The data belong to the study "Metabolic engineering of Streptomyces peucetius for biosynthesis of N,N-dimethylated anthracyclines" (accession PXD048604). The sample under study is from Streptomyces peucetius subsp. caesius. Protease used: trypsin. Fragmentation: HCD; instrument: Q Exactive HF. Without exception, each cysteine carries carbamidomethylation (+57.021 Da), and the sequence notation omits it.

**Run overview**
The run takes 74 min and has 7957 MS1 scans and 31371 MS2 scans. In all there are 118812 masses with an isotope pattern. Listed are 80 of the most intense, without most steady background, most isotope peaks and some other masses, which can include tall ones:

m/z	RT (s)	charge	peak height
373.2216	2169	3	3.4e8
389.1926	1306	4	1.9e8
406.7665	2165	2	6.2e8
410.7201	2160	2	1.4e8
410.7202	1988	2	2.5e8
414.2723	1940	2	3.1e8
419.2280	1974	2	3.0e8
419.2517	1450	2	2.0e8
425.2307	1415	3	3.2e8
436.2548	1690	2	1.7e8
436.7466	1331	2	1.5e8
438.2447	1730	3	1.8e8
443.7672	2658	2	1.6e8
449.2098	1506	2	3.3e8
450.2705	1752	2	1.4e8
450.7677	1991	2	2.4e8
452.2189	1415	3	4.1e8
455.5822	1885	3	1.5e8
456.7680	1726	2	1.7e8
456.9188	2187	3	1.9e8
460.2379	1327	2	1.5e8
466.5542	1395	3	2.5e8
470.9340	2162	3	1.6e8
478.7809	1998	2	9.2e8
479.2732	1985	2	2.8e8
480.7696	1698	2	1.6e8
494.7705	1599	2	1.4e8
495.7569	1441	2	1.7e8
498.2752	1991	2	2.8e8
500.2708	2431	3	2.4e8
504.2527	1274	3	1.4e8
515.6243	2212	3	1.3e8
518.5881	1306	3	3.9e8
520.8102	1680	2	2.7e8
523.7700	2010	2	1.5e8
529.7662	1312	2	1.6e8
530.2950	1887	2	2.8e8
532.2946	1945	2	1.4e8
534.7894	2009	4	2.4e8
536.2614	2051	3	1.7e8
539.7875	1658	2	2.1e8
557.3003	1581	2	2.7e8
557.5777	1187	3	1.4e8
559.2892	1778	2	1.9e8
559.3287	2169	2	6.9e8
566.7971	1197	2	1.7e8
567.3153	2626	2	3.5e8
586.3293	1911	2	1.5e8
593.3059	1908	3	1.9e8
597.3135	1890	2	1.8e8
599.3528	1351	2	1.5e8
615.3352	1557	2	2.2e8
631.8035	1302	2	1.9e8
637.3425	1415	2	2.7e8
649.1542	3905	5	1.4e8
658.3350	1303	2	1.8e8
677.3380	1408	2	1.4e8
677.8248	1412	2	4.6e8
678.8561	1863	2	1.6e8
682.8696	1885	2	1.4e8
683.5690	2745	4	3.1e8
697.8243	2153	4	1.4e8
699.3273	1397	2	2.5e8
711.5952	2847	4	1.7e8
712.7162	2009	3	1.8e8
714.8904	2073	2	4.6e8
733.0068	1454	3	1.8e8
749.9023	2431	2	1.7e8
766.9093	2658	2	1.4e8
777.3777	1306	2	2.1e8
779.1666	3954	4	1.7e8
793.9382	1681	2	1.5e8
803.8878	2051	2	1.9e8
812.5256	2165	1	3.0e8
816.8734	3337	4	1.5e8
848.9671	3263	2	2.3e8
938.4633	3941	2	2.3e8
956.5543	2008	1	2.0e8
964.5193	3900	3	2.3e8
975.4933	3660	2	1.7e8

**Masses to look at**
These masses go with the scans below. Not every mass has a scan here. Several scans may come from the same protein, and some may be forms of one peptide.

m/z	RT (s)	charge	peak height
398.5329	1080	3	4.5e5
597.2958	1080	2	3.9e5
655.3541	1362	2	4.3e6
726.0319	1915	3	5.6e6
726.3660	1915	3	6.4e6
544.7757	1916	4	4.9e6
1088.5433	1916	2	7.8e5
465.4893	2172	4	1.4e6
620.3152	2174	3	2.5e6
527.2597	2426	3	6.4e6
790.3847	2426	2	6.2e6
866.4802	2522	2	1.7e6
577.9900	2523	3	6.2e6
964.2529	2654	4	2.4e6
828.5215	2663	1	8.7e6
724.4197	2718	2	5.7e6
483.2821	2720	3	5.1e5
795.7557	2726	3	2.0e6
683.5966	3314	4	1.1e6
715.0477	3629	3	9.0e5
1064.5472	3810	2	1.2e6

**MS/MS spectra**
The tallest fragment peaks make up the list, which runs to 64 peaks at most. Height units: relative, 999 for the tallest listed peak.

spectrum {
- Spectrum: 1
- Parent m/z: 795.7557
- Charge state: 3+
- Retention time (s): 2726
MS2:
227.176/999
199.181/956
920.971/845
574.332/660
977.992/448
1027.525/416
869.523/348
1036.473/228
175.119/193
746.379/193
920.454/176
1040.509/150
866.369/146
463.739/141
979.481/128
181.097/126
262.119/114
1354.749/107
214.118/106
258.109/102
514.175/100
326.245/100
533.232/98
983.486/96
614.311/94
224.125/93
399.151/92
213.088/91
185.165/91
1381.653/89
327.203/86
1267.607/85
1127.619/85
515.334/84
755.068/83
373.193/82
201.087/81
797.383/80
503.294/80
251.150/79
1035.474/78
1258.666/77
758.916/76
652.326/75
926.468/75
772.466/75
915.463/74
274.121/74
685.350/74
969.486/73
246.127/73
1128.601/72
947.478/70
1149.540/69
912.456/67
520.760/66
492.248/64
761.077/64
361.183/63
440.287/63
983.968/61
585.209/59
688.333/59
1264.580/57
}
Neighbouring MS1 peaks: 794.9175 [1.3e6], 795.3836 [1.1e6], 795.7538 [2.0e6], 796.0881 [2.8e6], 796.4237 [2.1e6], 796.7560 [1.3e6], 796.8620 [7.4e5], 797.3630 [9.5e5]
Assignments: no assignments
Possible peptides: not identified

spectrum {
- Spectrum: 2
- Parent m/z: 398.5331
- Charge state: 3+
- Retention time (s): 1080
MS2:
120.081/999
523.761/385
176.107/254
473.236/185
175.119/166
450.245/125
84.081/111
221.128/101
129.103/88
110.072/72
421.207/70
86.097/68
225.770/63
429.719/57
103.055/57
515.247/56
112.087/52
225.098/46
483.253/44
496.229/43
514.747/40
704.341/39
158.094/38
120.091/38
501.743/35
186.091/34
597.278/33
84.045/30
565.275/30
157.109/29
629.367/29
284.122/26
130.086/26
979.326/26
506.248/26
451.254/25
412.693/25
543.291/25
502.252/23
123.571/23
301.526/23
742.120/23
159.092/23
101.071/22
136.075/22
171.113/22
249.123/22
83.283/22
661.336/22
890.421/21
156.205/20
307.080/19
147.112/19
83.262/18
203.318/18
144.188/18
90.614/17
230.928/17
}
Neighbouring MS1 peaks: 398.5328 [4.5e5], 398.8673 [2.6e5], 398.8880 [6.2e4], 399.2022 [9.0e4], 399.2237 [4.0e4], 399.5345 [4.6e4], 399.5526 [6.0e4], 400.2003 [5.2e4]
Assignments: 175.119 y1, 450.245 y3, 565.275 y4, 429.719 y6++, 473.236 y7++, 523.761 y8++, 249.123 b2, 157.109 y1-H2O, 158.094 y1-NH3, 704.341 y5-NH3, 421.207 y6-NH3++, 514.747 y8-H2O++, 515.247 y8-NH3++, 221.128 a2, 225.098 int(SH), 496.229 int(SHRD), 84.045 immonium Q-NH3, 101.071 immonium Q, 110.072 immonium H, 112.087 immonium R-NH3, 120.081 immonium F
Possible peptides:
- FTSHRDFQR [0.99]
Protein: TIGR03936 family radical SAM-associated protein (OGH68_11820, A0ABY6I802)

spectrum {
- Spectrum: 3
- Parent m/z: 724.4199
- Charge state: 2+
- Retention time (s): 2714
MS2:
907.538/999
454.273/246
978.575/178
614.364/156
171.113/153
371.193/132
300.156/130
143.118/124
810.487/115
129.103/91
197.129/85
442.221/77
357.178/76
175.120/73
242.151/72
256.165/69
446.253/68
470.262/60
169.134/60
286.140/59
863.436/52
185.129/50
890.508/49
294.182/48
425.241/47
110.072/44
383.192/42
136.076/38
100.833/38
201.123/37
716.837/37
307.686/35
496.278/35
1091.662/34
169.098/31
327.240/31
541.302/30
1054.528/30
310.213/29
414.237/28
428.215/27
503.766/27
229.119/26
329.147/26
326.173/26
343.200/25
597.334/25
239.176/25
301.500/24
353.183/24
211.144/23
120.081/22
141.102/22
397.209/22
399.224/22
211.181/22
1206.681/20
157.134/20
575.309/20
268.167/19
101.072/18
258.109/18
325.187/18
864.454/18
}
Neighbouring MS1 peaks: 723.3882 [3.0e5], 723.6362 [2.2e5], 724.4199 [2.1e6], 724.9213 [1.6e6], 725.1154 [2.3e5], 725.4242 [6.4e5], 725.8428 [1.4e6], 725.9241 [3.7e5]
Assignments: 175.120 y1, 614.364 y6, 810.487 y8, 907.538 y9, 454.273 y9++, 978.575 y10, 1091.662 y11, 1206.681 y12, 171.113 b2, 242.151 b3, 357.178 b4, 470.262 b5, 541.302 b6, 597.334 y6-NH3, 890.508 y9-NH3, 143.118 a2, 141.102 int(AP-CO), 157.134 int(LA-CO), 169.098 int(AP), 169.134 int(PV-CO), 185.129 int(LA), 197.129 int(PV), 201.123 int(VT), 229.119 int(DL), 268.167 int(VPA), 286.140 int(VAD), 294.182 int(PPV), 300.156 int(ADL), 343.200 int(AAVT), 371.193 int(ADLA), 397.209 int(DLAP), 399.224 int(VADL)
Possible peptides:
- AVADLAPPVPAAVTR [0.99]
Protein: TIGR03936 family radical SAM-associated protein (OGH68_11820, A0ABY6I802)

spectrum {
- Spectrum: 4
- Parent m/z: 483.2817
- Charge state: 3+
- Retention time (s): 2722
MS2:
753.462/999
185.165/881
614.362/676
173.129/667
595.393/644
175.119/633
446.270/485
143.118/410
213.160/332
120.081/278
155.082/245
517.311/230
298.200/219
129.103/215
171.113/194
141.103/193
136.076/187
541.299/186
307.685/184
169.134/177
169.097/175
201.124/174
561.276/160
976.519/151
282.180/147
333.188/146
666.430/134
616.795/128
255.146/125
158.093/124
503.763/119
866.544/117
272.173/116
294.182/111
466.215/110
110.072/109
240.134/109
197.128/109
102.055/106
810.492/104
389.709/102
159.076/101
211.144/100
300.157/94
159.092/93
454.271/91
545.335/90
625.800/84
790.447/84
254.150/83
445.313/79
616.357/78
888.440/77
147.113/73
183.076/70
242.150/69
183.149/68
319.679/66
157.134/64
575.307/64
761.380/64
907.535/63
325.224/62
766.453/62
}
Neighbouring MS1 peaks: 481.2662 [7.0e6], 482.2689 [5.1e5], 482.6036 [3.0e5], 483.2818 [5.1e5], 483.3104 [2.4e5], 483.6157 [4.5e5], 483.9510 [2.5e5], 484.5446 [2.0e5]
The same neutral mass as scan 3, at another charge and at about the same time. Recurring here: that scan's b2, b3, b6, y1, y6, y8, y9 and y9++.
Assignments: 175.119 y1, 446.270 y4, 517.311 y5, 614.362 y6, 307.685 y6++, 810.492 y8, 907.535 y9, 454.271 y9++, 171.113 b2, 242.150 b3, 541.299 b6, 158.093 y1-NH3, 143.118 a2, 240.134 int(PAA), 282.180 int(LAP), 294.182 int(PPV), 300.157 int(ADL)
Possible peptides:
- AVADLAPPVPAAVTR [0.99]
Protein: TIGR03936 family radical SAM-associated protein (OGH68_11820, A0ABY6I802)

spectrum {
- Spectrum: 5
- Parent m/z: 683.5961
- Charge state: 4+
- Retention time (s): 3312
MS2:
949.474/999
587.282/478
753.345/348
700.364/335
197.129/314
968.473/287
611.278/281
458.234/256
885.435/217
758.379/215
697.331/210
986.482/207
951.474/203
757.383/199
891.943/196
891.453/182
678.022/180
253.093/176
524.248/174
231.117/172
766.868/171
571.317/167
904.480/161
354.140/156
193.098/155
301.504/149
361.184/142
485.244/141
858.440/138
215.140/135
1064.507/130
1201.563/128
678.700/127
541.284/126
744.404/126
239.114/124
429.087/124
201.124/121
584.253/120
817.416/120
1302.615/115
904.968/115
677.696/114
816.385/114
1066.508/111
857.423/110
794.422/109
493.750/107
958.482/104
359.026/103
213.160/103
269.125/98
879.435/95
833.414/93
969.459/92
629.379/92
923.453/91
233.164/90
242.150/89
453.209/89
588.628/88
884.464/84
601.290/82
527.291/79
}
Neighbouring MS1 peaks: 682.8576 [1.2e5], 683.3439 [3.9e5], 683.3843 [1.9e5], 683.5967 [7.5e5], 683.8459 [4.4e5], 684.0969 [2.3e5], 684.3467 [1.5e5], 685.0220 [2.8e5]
Assignments: 361.184 y3, 524.248 y4, 611.278 y5, 753.345 y7, 949.474 y9, 1064.507 y10, 1201.563 y11, 601.290 y11++, 1302.615 y12, 766.868 y14++, 816.385 y15++, 923.453 y17++, 758.379 y21+++, 458.234 b4, 587.282 b5, 700.364 b6, 757.383 b7, 885.435 b8, 986.482 b9, 493.750 b9++, 891.453 b16++, 968.473 b9-H2O, 969.459 b9-NH3, 485.244 b9-NH3++, 541.284 b10-H2O++, 197.129 int(PV), 201.124 int(VT), 213.160 int(IV), 215.140 int(TI), 231.117 int(VM), 239.114 int(TH), 242.150 int(VAA), 253.093 int(HD), 354.140 int(THD), 453.209 int(VTHD)
Possible peptides:
- RSVDELGQTIVMVTHDPVAASYADR with an M+1 precursor [0.90]

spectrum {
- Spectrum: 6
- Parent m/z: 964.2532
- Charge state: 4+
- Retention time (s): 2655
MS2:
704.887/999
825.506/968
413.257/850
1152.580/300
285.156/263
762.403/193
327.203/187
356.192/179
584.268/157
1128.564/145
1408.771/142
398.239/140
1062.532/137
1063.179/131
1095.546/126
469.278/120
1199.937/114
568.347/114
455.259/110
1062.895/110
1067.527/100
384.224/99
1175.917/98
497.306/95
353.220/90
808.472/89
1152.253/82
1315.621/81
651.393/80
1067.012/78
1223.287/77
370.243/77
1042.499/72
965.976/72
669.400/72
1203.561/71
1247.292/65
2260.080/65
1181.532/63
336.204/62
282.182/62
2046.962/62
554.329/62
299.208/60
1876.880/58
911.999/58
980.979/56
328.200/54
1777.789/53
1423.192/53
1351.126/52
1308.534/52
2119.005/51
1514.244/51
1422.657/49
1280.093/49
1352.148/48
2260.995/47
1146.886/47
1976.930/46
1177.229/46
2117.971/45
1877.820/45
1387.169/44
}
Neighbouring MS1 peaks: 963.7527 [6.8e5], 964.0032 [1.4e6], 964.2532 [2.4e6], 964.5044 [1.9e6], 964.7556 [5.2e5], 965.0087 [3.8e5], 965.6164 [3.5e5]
Assignments: 825.506 y7, 413.257 y7++, 1408.771 y13, 704.887 y13++, 762.403 y14++, 980.979 y19++, 1067.012 y21++, 1203.561 y24++, 1062.532 y32+++, 1095.546 y33+++, 1128.564 y34+++, 1152.253 y35+++, 1175.917 y36+++, 1223.287 y38+++, 327.203 b4, 398.239 b5, 469.278 b6, 568.347 b7, 1514.244 b33++, 808.472 y7-NH3, 1280.093 y26-NH3++, 1315.621 y27-NH3++, 299.208 a4, 370.243 a5, 285.156 int(AVN), 584.268 int(PSAVND), 651.393 int(PGQVLR), 1152.580 y35+++ 13C
Possible peptides:
- IAAAAAVVPLRDGAVATGDATGAGHDDPSAVNDPGQVLRR with an M+2 precursor [0.90]

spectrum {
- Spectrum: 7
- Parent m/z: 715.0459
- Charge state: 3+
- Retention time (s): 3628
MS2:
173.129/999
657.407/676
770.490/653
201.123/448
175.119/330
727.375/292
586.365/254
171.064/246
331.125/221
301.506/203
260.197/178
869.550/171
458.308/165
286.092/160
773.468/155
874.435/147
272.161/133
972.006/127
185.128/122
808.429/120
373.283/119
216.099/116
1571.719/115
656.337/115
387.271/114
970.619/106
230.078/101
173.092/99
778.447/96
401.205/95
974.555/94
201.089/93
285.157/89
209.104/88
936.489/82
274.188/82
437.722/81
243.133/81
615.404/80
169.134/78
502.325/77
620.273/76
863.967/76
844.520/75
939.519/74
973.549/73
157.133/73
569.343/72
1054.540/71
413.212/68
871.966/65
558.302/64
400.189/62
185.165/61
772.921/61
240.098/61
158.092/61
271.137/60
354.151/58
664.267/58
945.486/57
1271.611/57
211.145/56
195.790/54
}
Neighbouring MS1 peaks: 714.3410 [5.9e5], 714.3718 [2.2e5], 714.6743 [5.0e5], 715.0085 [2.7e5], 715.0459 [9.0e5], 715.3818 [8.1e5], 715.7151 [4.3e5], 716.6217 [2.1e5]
Assignments: 260.197 y2, 373.283 y3, 502.325 y4, 615.404 y5, 773.468 y7, 844.520 y8, 973.549 y9, 871.966 y16++, 936.489 y17++, 972.006 y18++, 201.123 b2, 272.161 b3, 401.205 b4, 173.129 a2
Possible peptides:
- SLAEQAGRDLEEASALEILK [0.99]

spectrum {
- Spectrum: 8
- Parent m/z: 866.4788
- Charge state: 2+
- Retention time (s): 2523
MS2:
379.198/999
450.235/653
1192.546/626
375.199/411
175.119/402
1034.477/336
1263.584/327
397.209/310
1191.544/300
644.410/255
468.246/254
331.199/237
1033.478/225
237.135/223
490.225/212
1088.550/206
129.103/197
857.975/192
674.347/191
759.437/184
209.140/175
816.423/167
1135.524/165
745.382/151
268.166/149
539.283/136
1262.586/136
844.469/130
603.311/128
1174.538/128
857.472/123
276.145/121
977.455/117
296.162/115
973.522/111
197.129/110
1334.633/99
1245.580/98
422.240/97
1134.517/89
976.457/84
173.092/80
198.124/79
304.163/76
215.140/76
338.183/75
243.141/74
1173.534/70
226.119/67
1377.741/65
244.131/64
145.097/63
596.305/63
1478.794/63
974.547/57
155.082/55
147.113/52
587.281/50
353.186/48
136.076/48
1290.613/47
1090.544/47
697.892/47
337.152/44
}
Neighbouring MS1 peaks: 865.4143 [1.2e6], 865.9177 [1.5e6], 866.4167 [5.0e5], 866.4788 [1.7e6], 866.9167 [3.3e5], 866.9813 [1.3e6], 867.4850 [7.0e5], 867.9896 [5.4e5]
Assignments: 175.119 y1, 644.410 y6, 759.437 y7, 697.892 y13++, 237.135 b2, 338.183 b3, 973.522 b9, 1088.550 b10, 1377.741 y13-NH3, 1478.794 y14-NH3, 209.140 a2, 857.472 precursor-H2O++, 857.975 precursor-NH3++
Possible peptides:
- HVTPAVRPDDVLSGLR [0.90]
Protein: TIGR03936 family radical SAM-associated protein (OGH68_11820, A0ABY6I802)

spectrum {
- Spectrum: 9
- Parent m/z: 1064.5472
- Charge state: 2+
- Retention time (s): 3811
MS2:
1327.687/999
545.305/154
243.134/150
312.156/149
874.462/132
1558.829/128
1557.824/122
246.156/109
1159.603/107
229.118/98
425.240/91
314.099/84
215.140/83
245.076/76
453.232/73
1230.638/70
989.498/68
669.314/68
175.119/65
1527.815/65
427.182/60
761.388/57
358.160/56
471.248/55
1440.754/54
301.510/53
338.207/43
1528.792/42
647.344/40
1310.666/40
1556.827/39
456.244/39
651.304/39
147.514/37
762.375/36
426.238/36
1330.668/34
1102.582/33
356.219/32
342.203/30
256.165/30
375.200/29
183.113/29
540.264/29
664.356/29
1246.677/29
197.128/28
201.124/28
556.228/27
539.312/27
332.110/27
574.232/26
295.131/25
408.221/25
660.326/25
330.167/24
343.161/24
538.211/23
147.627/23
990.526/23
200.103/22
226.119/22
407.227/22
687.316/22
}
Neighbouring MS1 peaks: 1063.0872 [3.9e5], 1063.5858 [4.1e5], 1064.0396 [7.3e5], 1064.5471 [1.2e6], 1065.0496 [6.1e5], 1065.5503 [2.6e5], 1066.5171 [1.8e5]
Assignments: 175.119 y1, 246.156 y2, 375.200 y3, 545.305 y5, 660.326 y6, 761.388 y7, 874.462 y8, 989.498 y9, 1102.582 y10, 1159.603 y11, 1230.638 y12, 1327.687 y13, 664.356 y13++, 1440.754 y14, 1527.815 y15, 243.134 b2, 356.219 b3, 471.248 b4, 687.316 b6, 1310.666 y13-NH3, 990.526 y19-H2O++, 338.207 b3-H2O, 453.232 b4-H2O, 669.314 b6-H2O, 215.140 a2, 183.113 int(SL-H2O), 201.124 int(SL), 226.119 int(PAG), 229.118 int(LD), 245.076 int(DE), 312.156 int(ESL-H2O), 314.099 int(DES-H2O), 330.167 int(ESL), 332.110 int(DES), 342.203 int(LLD), 358.160 int(LDE)
Possible peptides:
- ELLDESLPAGLDITDAVEAR with an M+1 precursor [0.99]
Protein: TIGR03936 family radical SAM-associated protein (OGH68_11820, A0ABY6I802)

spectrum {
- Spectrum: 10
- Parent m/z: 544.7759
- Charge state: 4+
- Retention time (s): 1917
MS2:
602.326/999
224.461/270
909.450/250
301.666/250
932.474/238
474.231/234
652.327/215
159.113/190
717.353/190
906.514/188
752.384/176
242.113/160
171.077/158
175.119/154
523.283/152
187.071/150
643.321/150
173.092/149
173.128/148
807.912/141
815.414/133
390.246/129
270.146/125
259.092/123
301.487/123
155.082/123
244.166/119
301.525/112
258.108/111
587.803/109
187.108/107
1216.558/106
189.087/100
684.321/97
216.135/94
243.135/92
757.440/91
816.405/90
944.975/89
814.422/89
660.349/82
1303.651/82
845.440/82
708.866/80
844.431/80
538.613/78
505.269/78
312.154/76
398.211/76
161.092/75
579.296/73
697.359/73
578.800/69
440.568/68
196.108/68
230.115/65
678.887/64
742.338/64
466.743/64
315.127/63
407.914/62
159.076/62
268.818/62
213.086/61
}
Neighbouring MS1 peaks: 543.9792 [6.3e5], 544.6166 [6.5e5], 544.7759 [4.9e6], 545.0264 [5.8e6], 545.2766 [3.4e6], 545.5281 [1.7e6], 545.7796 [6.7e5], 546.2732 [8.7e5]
Assignments: 390.246 y3, 505.269 y4, 602.326 y5, 301.666 y5++, 717.353 y6, 845.440 y7, 932.474 y8, 466.743 y8++, 523.283 y9++, 587.803 y10++, 1303.651 y11, 652.327 y11++, 708.866 y12++, 752.384 y13++, 816.405 y14++, 909.450 y16++, 944.975 y17++, 187.108 b2, 216.135 y2-H2O, 578.800 y10-H2O++, 579.296 y10-NH3++, 643.321 y11-H2O++, 807.912 y14-NH3++, 270.146 b3-H2O, 398.211 b5-H2O, 742.338 b8-H2O, 159.113 a2, 155.082 int(TA-H2O), 159.076 int(GE-CO), 161.092 int(ST-CO), 171.077 int(ST-H2O), 173.092 int(TA), 187.071 int(GE), 189.087 int(ST), 213.086 int(DP), 230.115 int(TAG), 243.135 int(LE), 258.108 int(EQ), 259.092 int(EE), 315.127 int(GEQ)
Possible peptides:
- VSTAGEQSLEELSKDPDRSK [0.99]

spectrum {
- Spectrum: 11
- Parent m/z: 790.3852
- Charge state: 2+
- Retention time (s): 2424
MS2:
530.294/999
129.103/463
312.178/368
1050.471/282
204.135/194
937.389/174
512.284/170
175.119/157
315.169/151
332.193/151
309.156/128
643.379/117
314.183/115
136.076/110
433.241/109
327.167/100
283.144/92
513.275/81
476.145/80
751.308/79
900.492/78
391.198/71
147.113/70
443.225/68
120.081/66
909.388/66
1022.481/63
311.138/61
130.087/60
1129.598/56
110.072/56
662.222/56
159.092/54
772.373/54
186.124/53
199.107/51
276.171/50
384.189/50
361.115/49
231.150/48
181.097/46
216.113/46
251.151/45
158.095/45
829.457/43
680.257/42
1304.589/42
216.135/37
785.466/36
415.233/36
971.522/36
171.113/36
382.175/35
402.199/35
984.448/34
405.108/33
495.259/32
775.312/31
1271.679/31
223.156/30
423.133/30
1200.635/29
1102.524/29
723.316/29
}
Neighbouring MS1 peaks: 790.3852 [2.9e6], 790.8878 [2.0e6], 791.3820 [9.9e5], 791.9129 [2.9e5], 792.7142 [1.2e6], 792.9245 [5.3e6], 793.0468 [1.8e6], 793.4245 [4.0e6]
Assignments: 147.113 y1, 204.135 y2, 332.193 y3, 433.241 y4, 530.294 y5, 643.379 y6, 829.457 y7, 415.233 y7++, 900.492 y8, 1304.589 y11, 276.171 b2, 391.198 b3, 751.308 b6, 937.389 b7, 1050.471 b8, 129.103 y1-H2O, 130.087 y1-NH3, 186.124 y2-H2O, 314.183 y3-H2O, 315.169 y3-NH3, 512.284 y5-H2O, 723.316 a6, 909.388 a7, 1022.481 a8, 171.113 int(PT-CO), 181.097 int(PT-H2O), 199.107 int(PT), 309.156 int(PTQ-H2O), 327.167 int(PTQ), 384.189 int(PTQG), 405.108 int(DCE), 423.133 int(FDC), 476.145 int(DCEA), 120.081 immonium F, 159.092 immonium W
Possible peptides:
- KFDCEAWIPTQGK [0.99]

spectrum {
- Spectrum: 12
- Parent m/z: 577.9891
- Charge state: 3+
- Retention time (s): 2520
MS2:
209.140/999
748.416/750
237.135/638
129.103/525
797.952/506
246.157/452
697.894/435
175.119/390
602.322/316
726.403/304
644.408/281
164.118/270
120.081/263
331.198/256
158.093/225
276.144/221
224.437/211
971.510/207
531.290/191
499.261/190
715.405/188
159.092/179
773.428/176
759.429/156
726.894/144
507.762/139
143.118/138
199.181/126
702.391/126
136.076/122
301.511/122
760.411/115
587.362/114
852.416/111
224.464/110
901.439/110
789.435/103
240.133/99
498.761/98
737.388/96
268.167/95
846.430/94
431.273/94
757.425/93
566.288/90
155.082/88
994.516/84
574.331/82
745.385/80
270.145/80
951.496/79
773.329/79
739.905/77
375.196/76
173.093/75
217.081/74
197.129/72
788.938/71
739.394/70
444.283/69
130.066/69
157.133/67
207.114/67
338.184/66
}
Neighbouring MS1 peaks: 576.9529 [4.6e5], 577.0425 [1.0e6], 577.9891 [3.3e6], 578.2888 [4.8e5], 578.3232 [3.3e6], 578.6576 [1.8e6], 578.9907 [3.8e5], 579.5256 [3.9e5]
Same neutral mass as scan 8, in a different charge state and at about the same time. Shared peaks include scan 8's b2, b3, y1, y6, y7 and y13++.
Assignments: 175.119 y1, 644.408 y6, 759.429 y7, 971.510 y9, 697.894 y13++, 748.416 y14++, 797.952 y15++, 237.135 b2, 338.184 b3, 158.093 y1-NH3, 739.905 y14-NH3++, 788.938 y15-H2O++, 789.435 y15-NH3++, 209.140 a2, 268.167 int(PAV), 270.145 int(TPA)
Possible peptides:
- HVTPAVRPDDVLSGLR [0.90]
Protein: TIGR03936 family radical SAM-associated protein (OGH68_11820, A0ABY6I802)

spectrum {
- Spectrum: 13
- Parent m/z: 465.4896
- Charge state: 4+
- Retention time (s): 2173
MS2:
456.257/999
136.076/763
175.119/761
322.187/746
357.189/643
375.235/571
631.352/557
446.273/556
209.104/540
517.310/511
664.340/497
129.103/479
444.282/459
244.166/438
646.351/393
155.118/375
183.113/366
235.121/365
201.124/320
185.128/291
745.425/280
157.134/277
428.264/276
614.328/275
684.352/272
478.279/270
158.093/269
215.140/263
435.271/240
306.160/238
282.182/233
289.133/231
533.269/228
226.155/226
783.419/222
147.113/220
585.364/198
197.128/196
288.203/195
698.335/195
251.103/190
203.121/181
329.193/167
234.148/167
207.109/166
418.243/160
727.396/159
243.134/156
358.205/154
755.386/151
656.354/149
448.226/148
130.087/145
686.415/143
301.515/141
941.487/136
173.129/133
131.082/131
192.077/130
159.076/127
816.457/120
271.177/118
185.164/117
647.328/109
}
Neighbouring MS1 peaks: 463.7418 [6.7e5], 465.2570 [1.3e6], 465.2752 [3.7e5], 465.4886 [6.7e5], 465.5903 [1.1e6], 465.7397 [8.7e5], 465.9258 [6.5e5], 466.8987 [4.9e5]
Assignments: 147.113 y1, 244.166 y2, 478.279 y4, 783.419 y7, 941.487 y9, 357.189 b3, 456.257 b4, 684.352 b6, 755.386 b7, 129.103 y1-H2O, 130.087 y1-NH3, 226.155 y2-H2O, 329.193 a3, 428.264 a4, 656.354 a6, 727.396 a7, 136.076 immonium Y
Possible peptides:
- RAEVPMAYSAGFTPHPK [0.99]
Protein: TIGR03936 family radical SAM-associated protein (OGH68_11820, A0ABY6I802)

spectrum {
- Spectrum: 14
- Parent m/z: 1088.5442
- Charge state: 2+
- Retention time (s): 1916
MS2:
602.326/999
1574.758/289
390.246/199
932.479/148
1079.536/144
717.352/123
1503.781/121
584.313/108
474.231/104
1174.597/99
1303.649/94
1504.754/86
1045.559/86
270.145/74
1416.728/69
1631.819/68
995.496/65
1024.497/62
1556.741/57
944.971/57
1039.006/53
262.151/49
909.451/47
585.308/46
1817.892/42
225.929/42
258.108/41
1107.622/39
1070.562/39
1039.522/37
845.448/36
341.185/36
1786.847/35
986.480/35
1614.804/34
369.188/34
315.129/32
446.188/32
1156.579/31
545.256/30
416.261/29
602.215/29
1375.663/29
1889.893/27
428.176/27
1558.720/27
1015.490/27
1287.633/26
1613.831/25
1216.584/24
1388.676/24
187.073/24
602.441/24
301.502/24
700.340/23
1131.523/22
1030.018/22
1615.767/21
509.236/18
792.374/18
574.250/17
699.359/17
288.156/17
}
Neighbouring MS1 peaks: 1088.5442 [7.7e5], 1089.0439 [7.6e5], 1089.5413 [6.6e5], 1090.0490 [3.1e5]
Same neutral mass as scan 10, at another charge and at about the same time. The peaks in common include that scan's y3, y5, y6, y7, y8, y11, y16++ and y17++.
Assignments: 390.246 y3, 602.326 y5, 717.352 y6, 845.448 y7, 932.479 y8, 1045.559 y9, 1174.597 y10, 1303.649 y11, 1416.728 y12, 1503.781 y13, 1631.819 y14, 1817.892 y16, 909.451 y16++, 944.971 y17++, 995.496 y18++, 1039.006 y19++, 288.156 b3, 545.256 b6, 1131.523 b11, 1574.758 b15, 1786.847 b17, 1015.490 b19++, 584.313 y5-H2O, 585.308 y5-NH3, 1156.579 y10-H2O, 1613.831 y14-H2O, 1614.804 y14-NH3, 986.480 y18-H2O++, 270.145 b3-H2O, 341.185 b4-H2O, 1556.741 b15-H2O, 1079.536 precursor-H2O++, 187.073 int(GE), 258.108 int(EQ), 315.129 int(GEQ), 369.188 int(PDR)
Possible peptides:
- VSTAGEQSLEELSKDPDRSK [0.99]

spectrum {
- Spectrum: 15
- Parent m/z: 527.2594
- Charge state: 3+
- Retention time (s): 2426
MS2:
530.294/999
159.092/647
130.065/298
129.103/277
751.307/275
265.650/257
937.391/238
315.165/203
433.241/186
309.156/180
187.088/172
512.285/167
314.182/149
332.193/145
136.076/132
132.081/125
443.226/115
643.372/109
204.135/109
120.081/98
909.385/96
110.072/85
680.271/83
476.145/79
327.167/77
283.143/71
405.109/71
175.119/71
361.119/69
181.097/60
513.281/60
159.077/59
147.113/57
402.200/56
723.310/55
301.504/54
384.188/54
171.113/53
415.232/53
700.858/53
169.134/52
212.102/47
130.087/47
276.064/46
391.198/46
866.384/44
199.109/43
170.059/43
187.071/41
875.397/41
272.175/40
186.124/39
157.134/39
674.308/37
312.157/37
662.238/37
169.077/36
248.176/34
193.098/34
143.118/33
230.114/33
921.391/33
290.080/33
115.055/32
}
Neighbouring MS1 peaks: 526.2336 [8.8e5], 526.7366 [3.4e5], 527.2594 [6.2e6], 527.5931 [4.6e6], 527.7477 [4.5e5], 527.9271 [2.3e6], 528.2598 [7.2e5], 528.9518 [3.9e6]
The same neutral mass as scan 11, at another charge and at about the same time. Recurring here: scan 11's b7, y1, y2, y3, y4, y5, y6 and y7++.
Assignments: 147.113 y1, 204.135 y2, 332.193 y3, 433.241 y4, 530.294 y5, 265.650 y5++, 643.372 y6, 415.232 y7++, 391.198 b3, 680.271 b5, 751.307 b6, 937.391 b7, 129.103 y1-H2O, 130.087 y1-NH3, 186.124 y2-H2O, 314.182 y3-H2O, 315.165 y3-NH3, 512.285 y5-H2O, 248.176 a2, 723.310 a6, 171.113 int(PT-CO), 181.097 int(PT-H2O), 199.109 int(PT), 212.102 int(TQ-H2O), 230.114 int(TQ), 276.064 int(DC), 290.080 int(CE), 309.156 int(PTQ-H2O), 327.167 int(PTQ), 361.119 int(CEA), 384.188 int(PTQG), 405.109 int(DCE), 476.145 int(DCEA), 120.081 immonium F, 159.092 immonium W
Possible peptides:
- KFDCEAWIPTQGK [0.99]

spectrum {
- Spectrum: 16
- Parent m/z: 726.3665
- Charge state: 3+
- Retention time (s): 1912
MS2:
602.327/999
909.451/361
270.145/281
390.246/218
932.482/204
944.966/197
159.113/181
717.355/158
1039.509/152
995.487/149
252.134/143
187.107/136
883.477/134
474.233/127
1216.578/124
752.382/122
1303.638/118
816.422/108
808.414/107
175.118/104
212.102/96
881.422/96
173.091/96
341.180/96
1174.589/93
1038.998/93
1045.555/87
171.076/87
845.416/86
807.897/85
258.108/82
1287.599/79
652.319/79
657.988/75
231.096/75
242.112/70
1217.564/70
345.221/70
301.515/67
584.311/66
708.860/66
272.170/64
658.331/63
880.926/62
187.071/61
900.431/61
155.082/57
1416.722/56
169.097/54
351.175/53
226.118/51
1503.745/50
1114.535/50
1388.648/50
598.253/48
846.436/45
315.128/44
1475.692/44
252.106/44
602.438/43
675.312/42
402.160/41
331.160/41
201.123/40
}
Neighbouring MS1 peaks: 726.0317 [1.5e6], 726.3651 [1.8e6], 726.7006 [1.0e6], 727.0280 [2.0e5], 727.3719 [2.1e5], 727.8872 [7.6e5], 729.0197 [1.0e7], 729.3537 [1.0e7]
Assignments: 390.246 y3, 602.327 y5, 717.355 y6, 932.482 y8, 1045.555 y9, 1174.589 y10, 1303.638 y11, 652.319 y11++, 1416.722 y12, 708.860 y12++, 1503.745 y13, 752.382 y13++, 816.422 y14++, 880.926 y15++, 909.451 y16++, 944.966 y17++, 995.487 y18++, 1038.998 y19++, 187.107 b2, 584.311 y5-H2O, 807.897 y14-NH3++, 900.431 y16-H2O++, 169.097 b2-H2O, 270.145 b3-H2O, 341.180 b4-H2O, 159.113 a2, 155.082 int(TA-H2O), 173.091 int(TA), 187.071 int(GE), 201.123 int(SL), 258.108 int(EQ), 315.128 int(GEQ), 331.160 int(SKD), 402.160 int(GEQS), 881.422 y15++ 13C, 1039.509 y19++ 13C
Possible peptides:
- VSTAGEQSLEELSKDPDRSK with an M+1 precursor [0.99]

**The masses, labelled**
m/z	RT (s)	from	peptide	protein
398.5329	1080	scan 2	FTSHRDFQR	TIGR03936 family radical SAM-associated protein (A0ABY6I802)
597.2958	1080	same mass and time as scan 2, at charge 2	FTSHRDFQR	TIGR03936 family radical SAM-associated protein (A0ABY6I802)
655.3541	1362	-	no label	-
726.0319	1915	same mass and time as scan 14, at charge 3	VSTAGEQSLEELSKDPDRSK	-
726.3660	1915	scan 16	VSTAGEQSLEELSKDPDRSK with an M+1 precursor	-
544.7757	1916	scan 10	VSTAGEQSLEELSKDPDRSK	-
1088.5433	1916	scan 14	VSTAGEQSLEELSKDPDRSK	-
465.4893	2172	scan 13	RAEVPMAYSAGFTPHPK	TIGR03936 family radical SAM-associated protein (A0ABY6I802)
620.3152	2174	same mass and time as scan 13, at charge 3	RAEVPMAYSAGFTPHPK	TIGR03936 family radical SAM-associated protein (A0ABY6I802)
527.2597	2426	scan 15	KFDCEAWIPTQGK	-
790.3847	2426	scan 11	KFDCEAWIPTQGK	-
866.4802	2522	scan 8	HVTPAVRPDDVLSGLR	TIGR03936 family radical SAM-associated protein (A0ABY6I802)
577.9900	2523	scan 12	HVTPAVRPDDVLSGLR	TIGR03936 family radical SAM-associated protein (A0ABY6I802)
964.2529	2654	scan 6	IAAAAAVVPLRDGAVATGDATGAGHDDPSAVNDPGQVLRR with an M+2 precursor	-
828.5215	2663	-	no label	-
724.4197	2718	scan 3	AVADLAPPVPAAVTR	TIGR03936 family radical SAM-associated protein (A0ABY6I802)
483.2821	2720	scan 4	AVADLAPPVPAAVTR	TIGR03936 family radical SAM-associated protein (A0ABY6I802)
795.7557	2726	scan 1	no label	-
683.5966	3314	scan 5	RSVDELGQTIVMVTHDPVAASYADR with an M+1 precursor	-
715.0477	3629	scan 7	SLAEQAGRDLEEASALEILK	-
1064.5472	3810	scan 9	ELLDESLPAGLDITDAVEAR with an M+1 precursor	TIGR03936 family radical SAM-associated protein (A0ABY6I802)

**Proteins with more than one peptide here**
- Scans 2, 3, 4, 8, 9, 12 and 13: 5 peptides of TIGR03936 family radical SAM-associated protein (OGH68_11820, A0ABY6I802). These scans cover residues 16-24, 32-48, 81-100 and 184-214 of its 259 residues.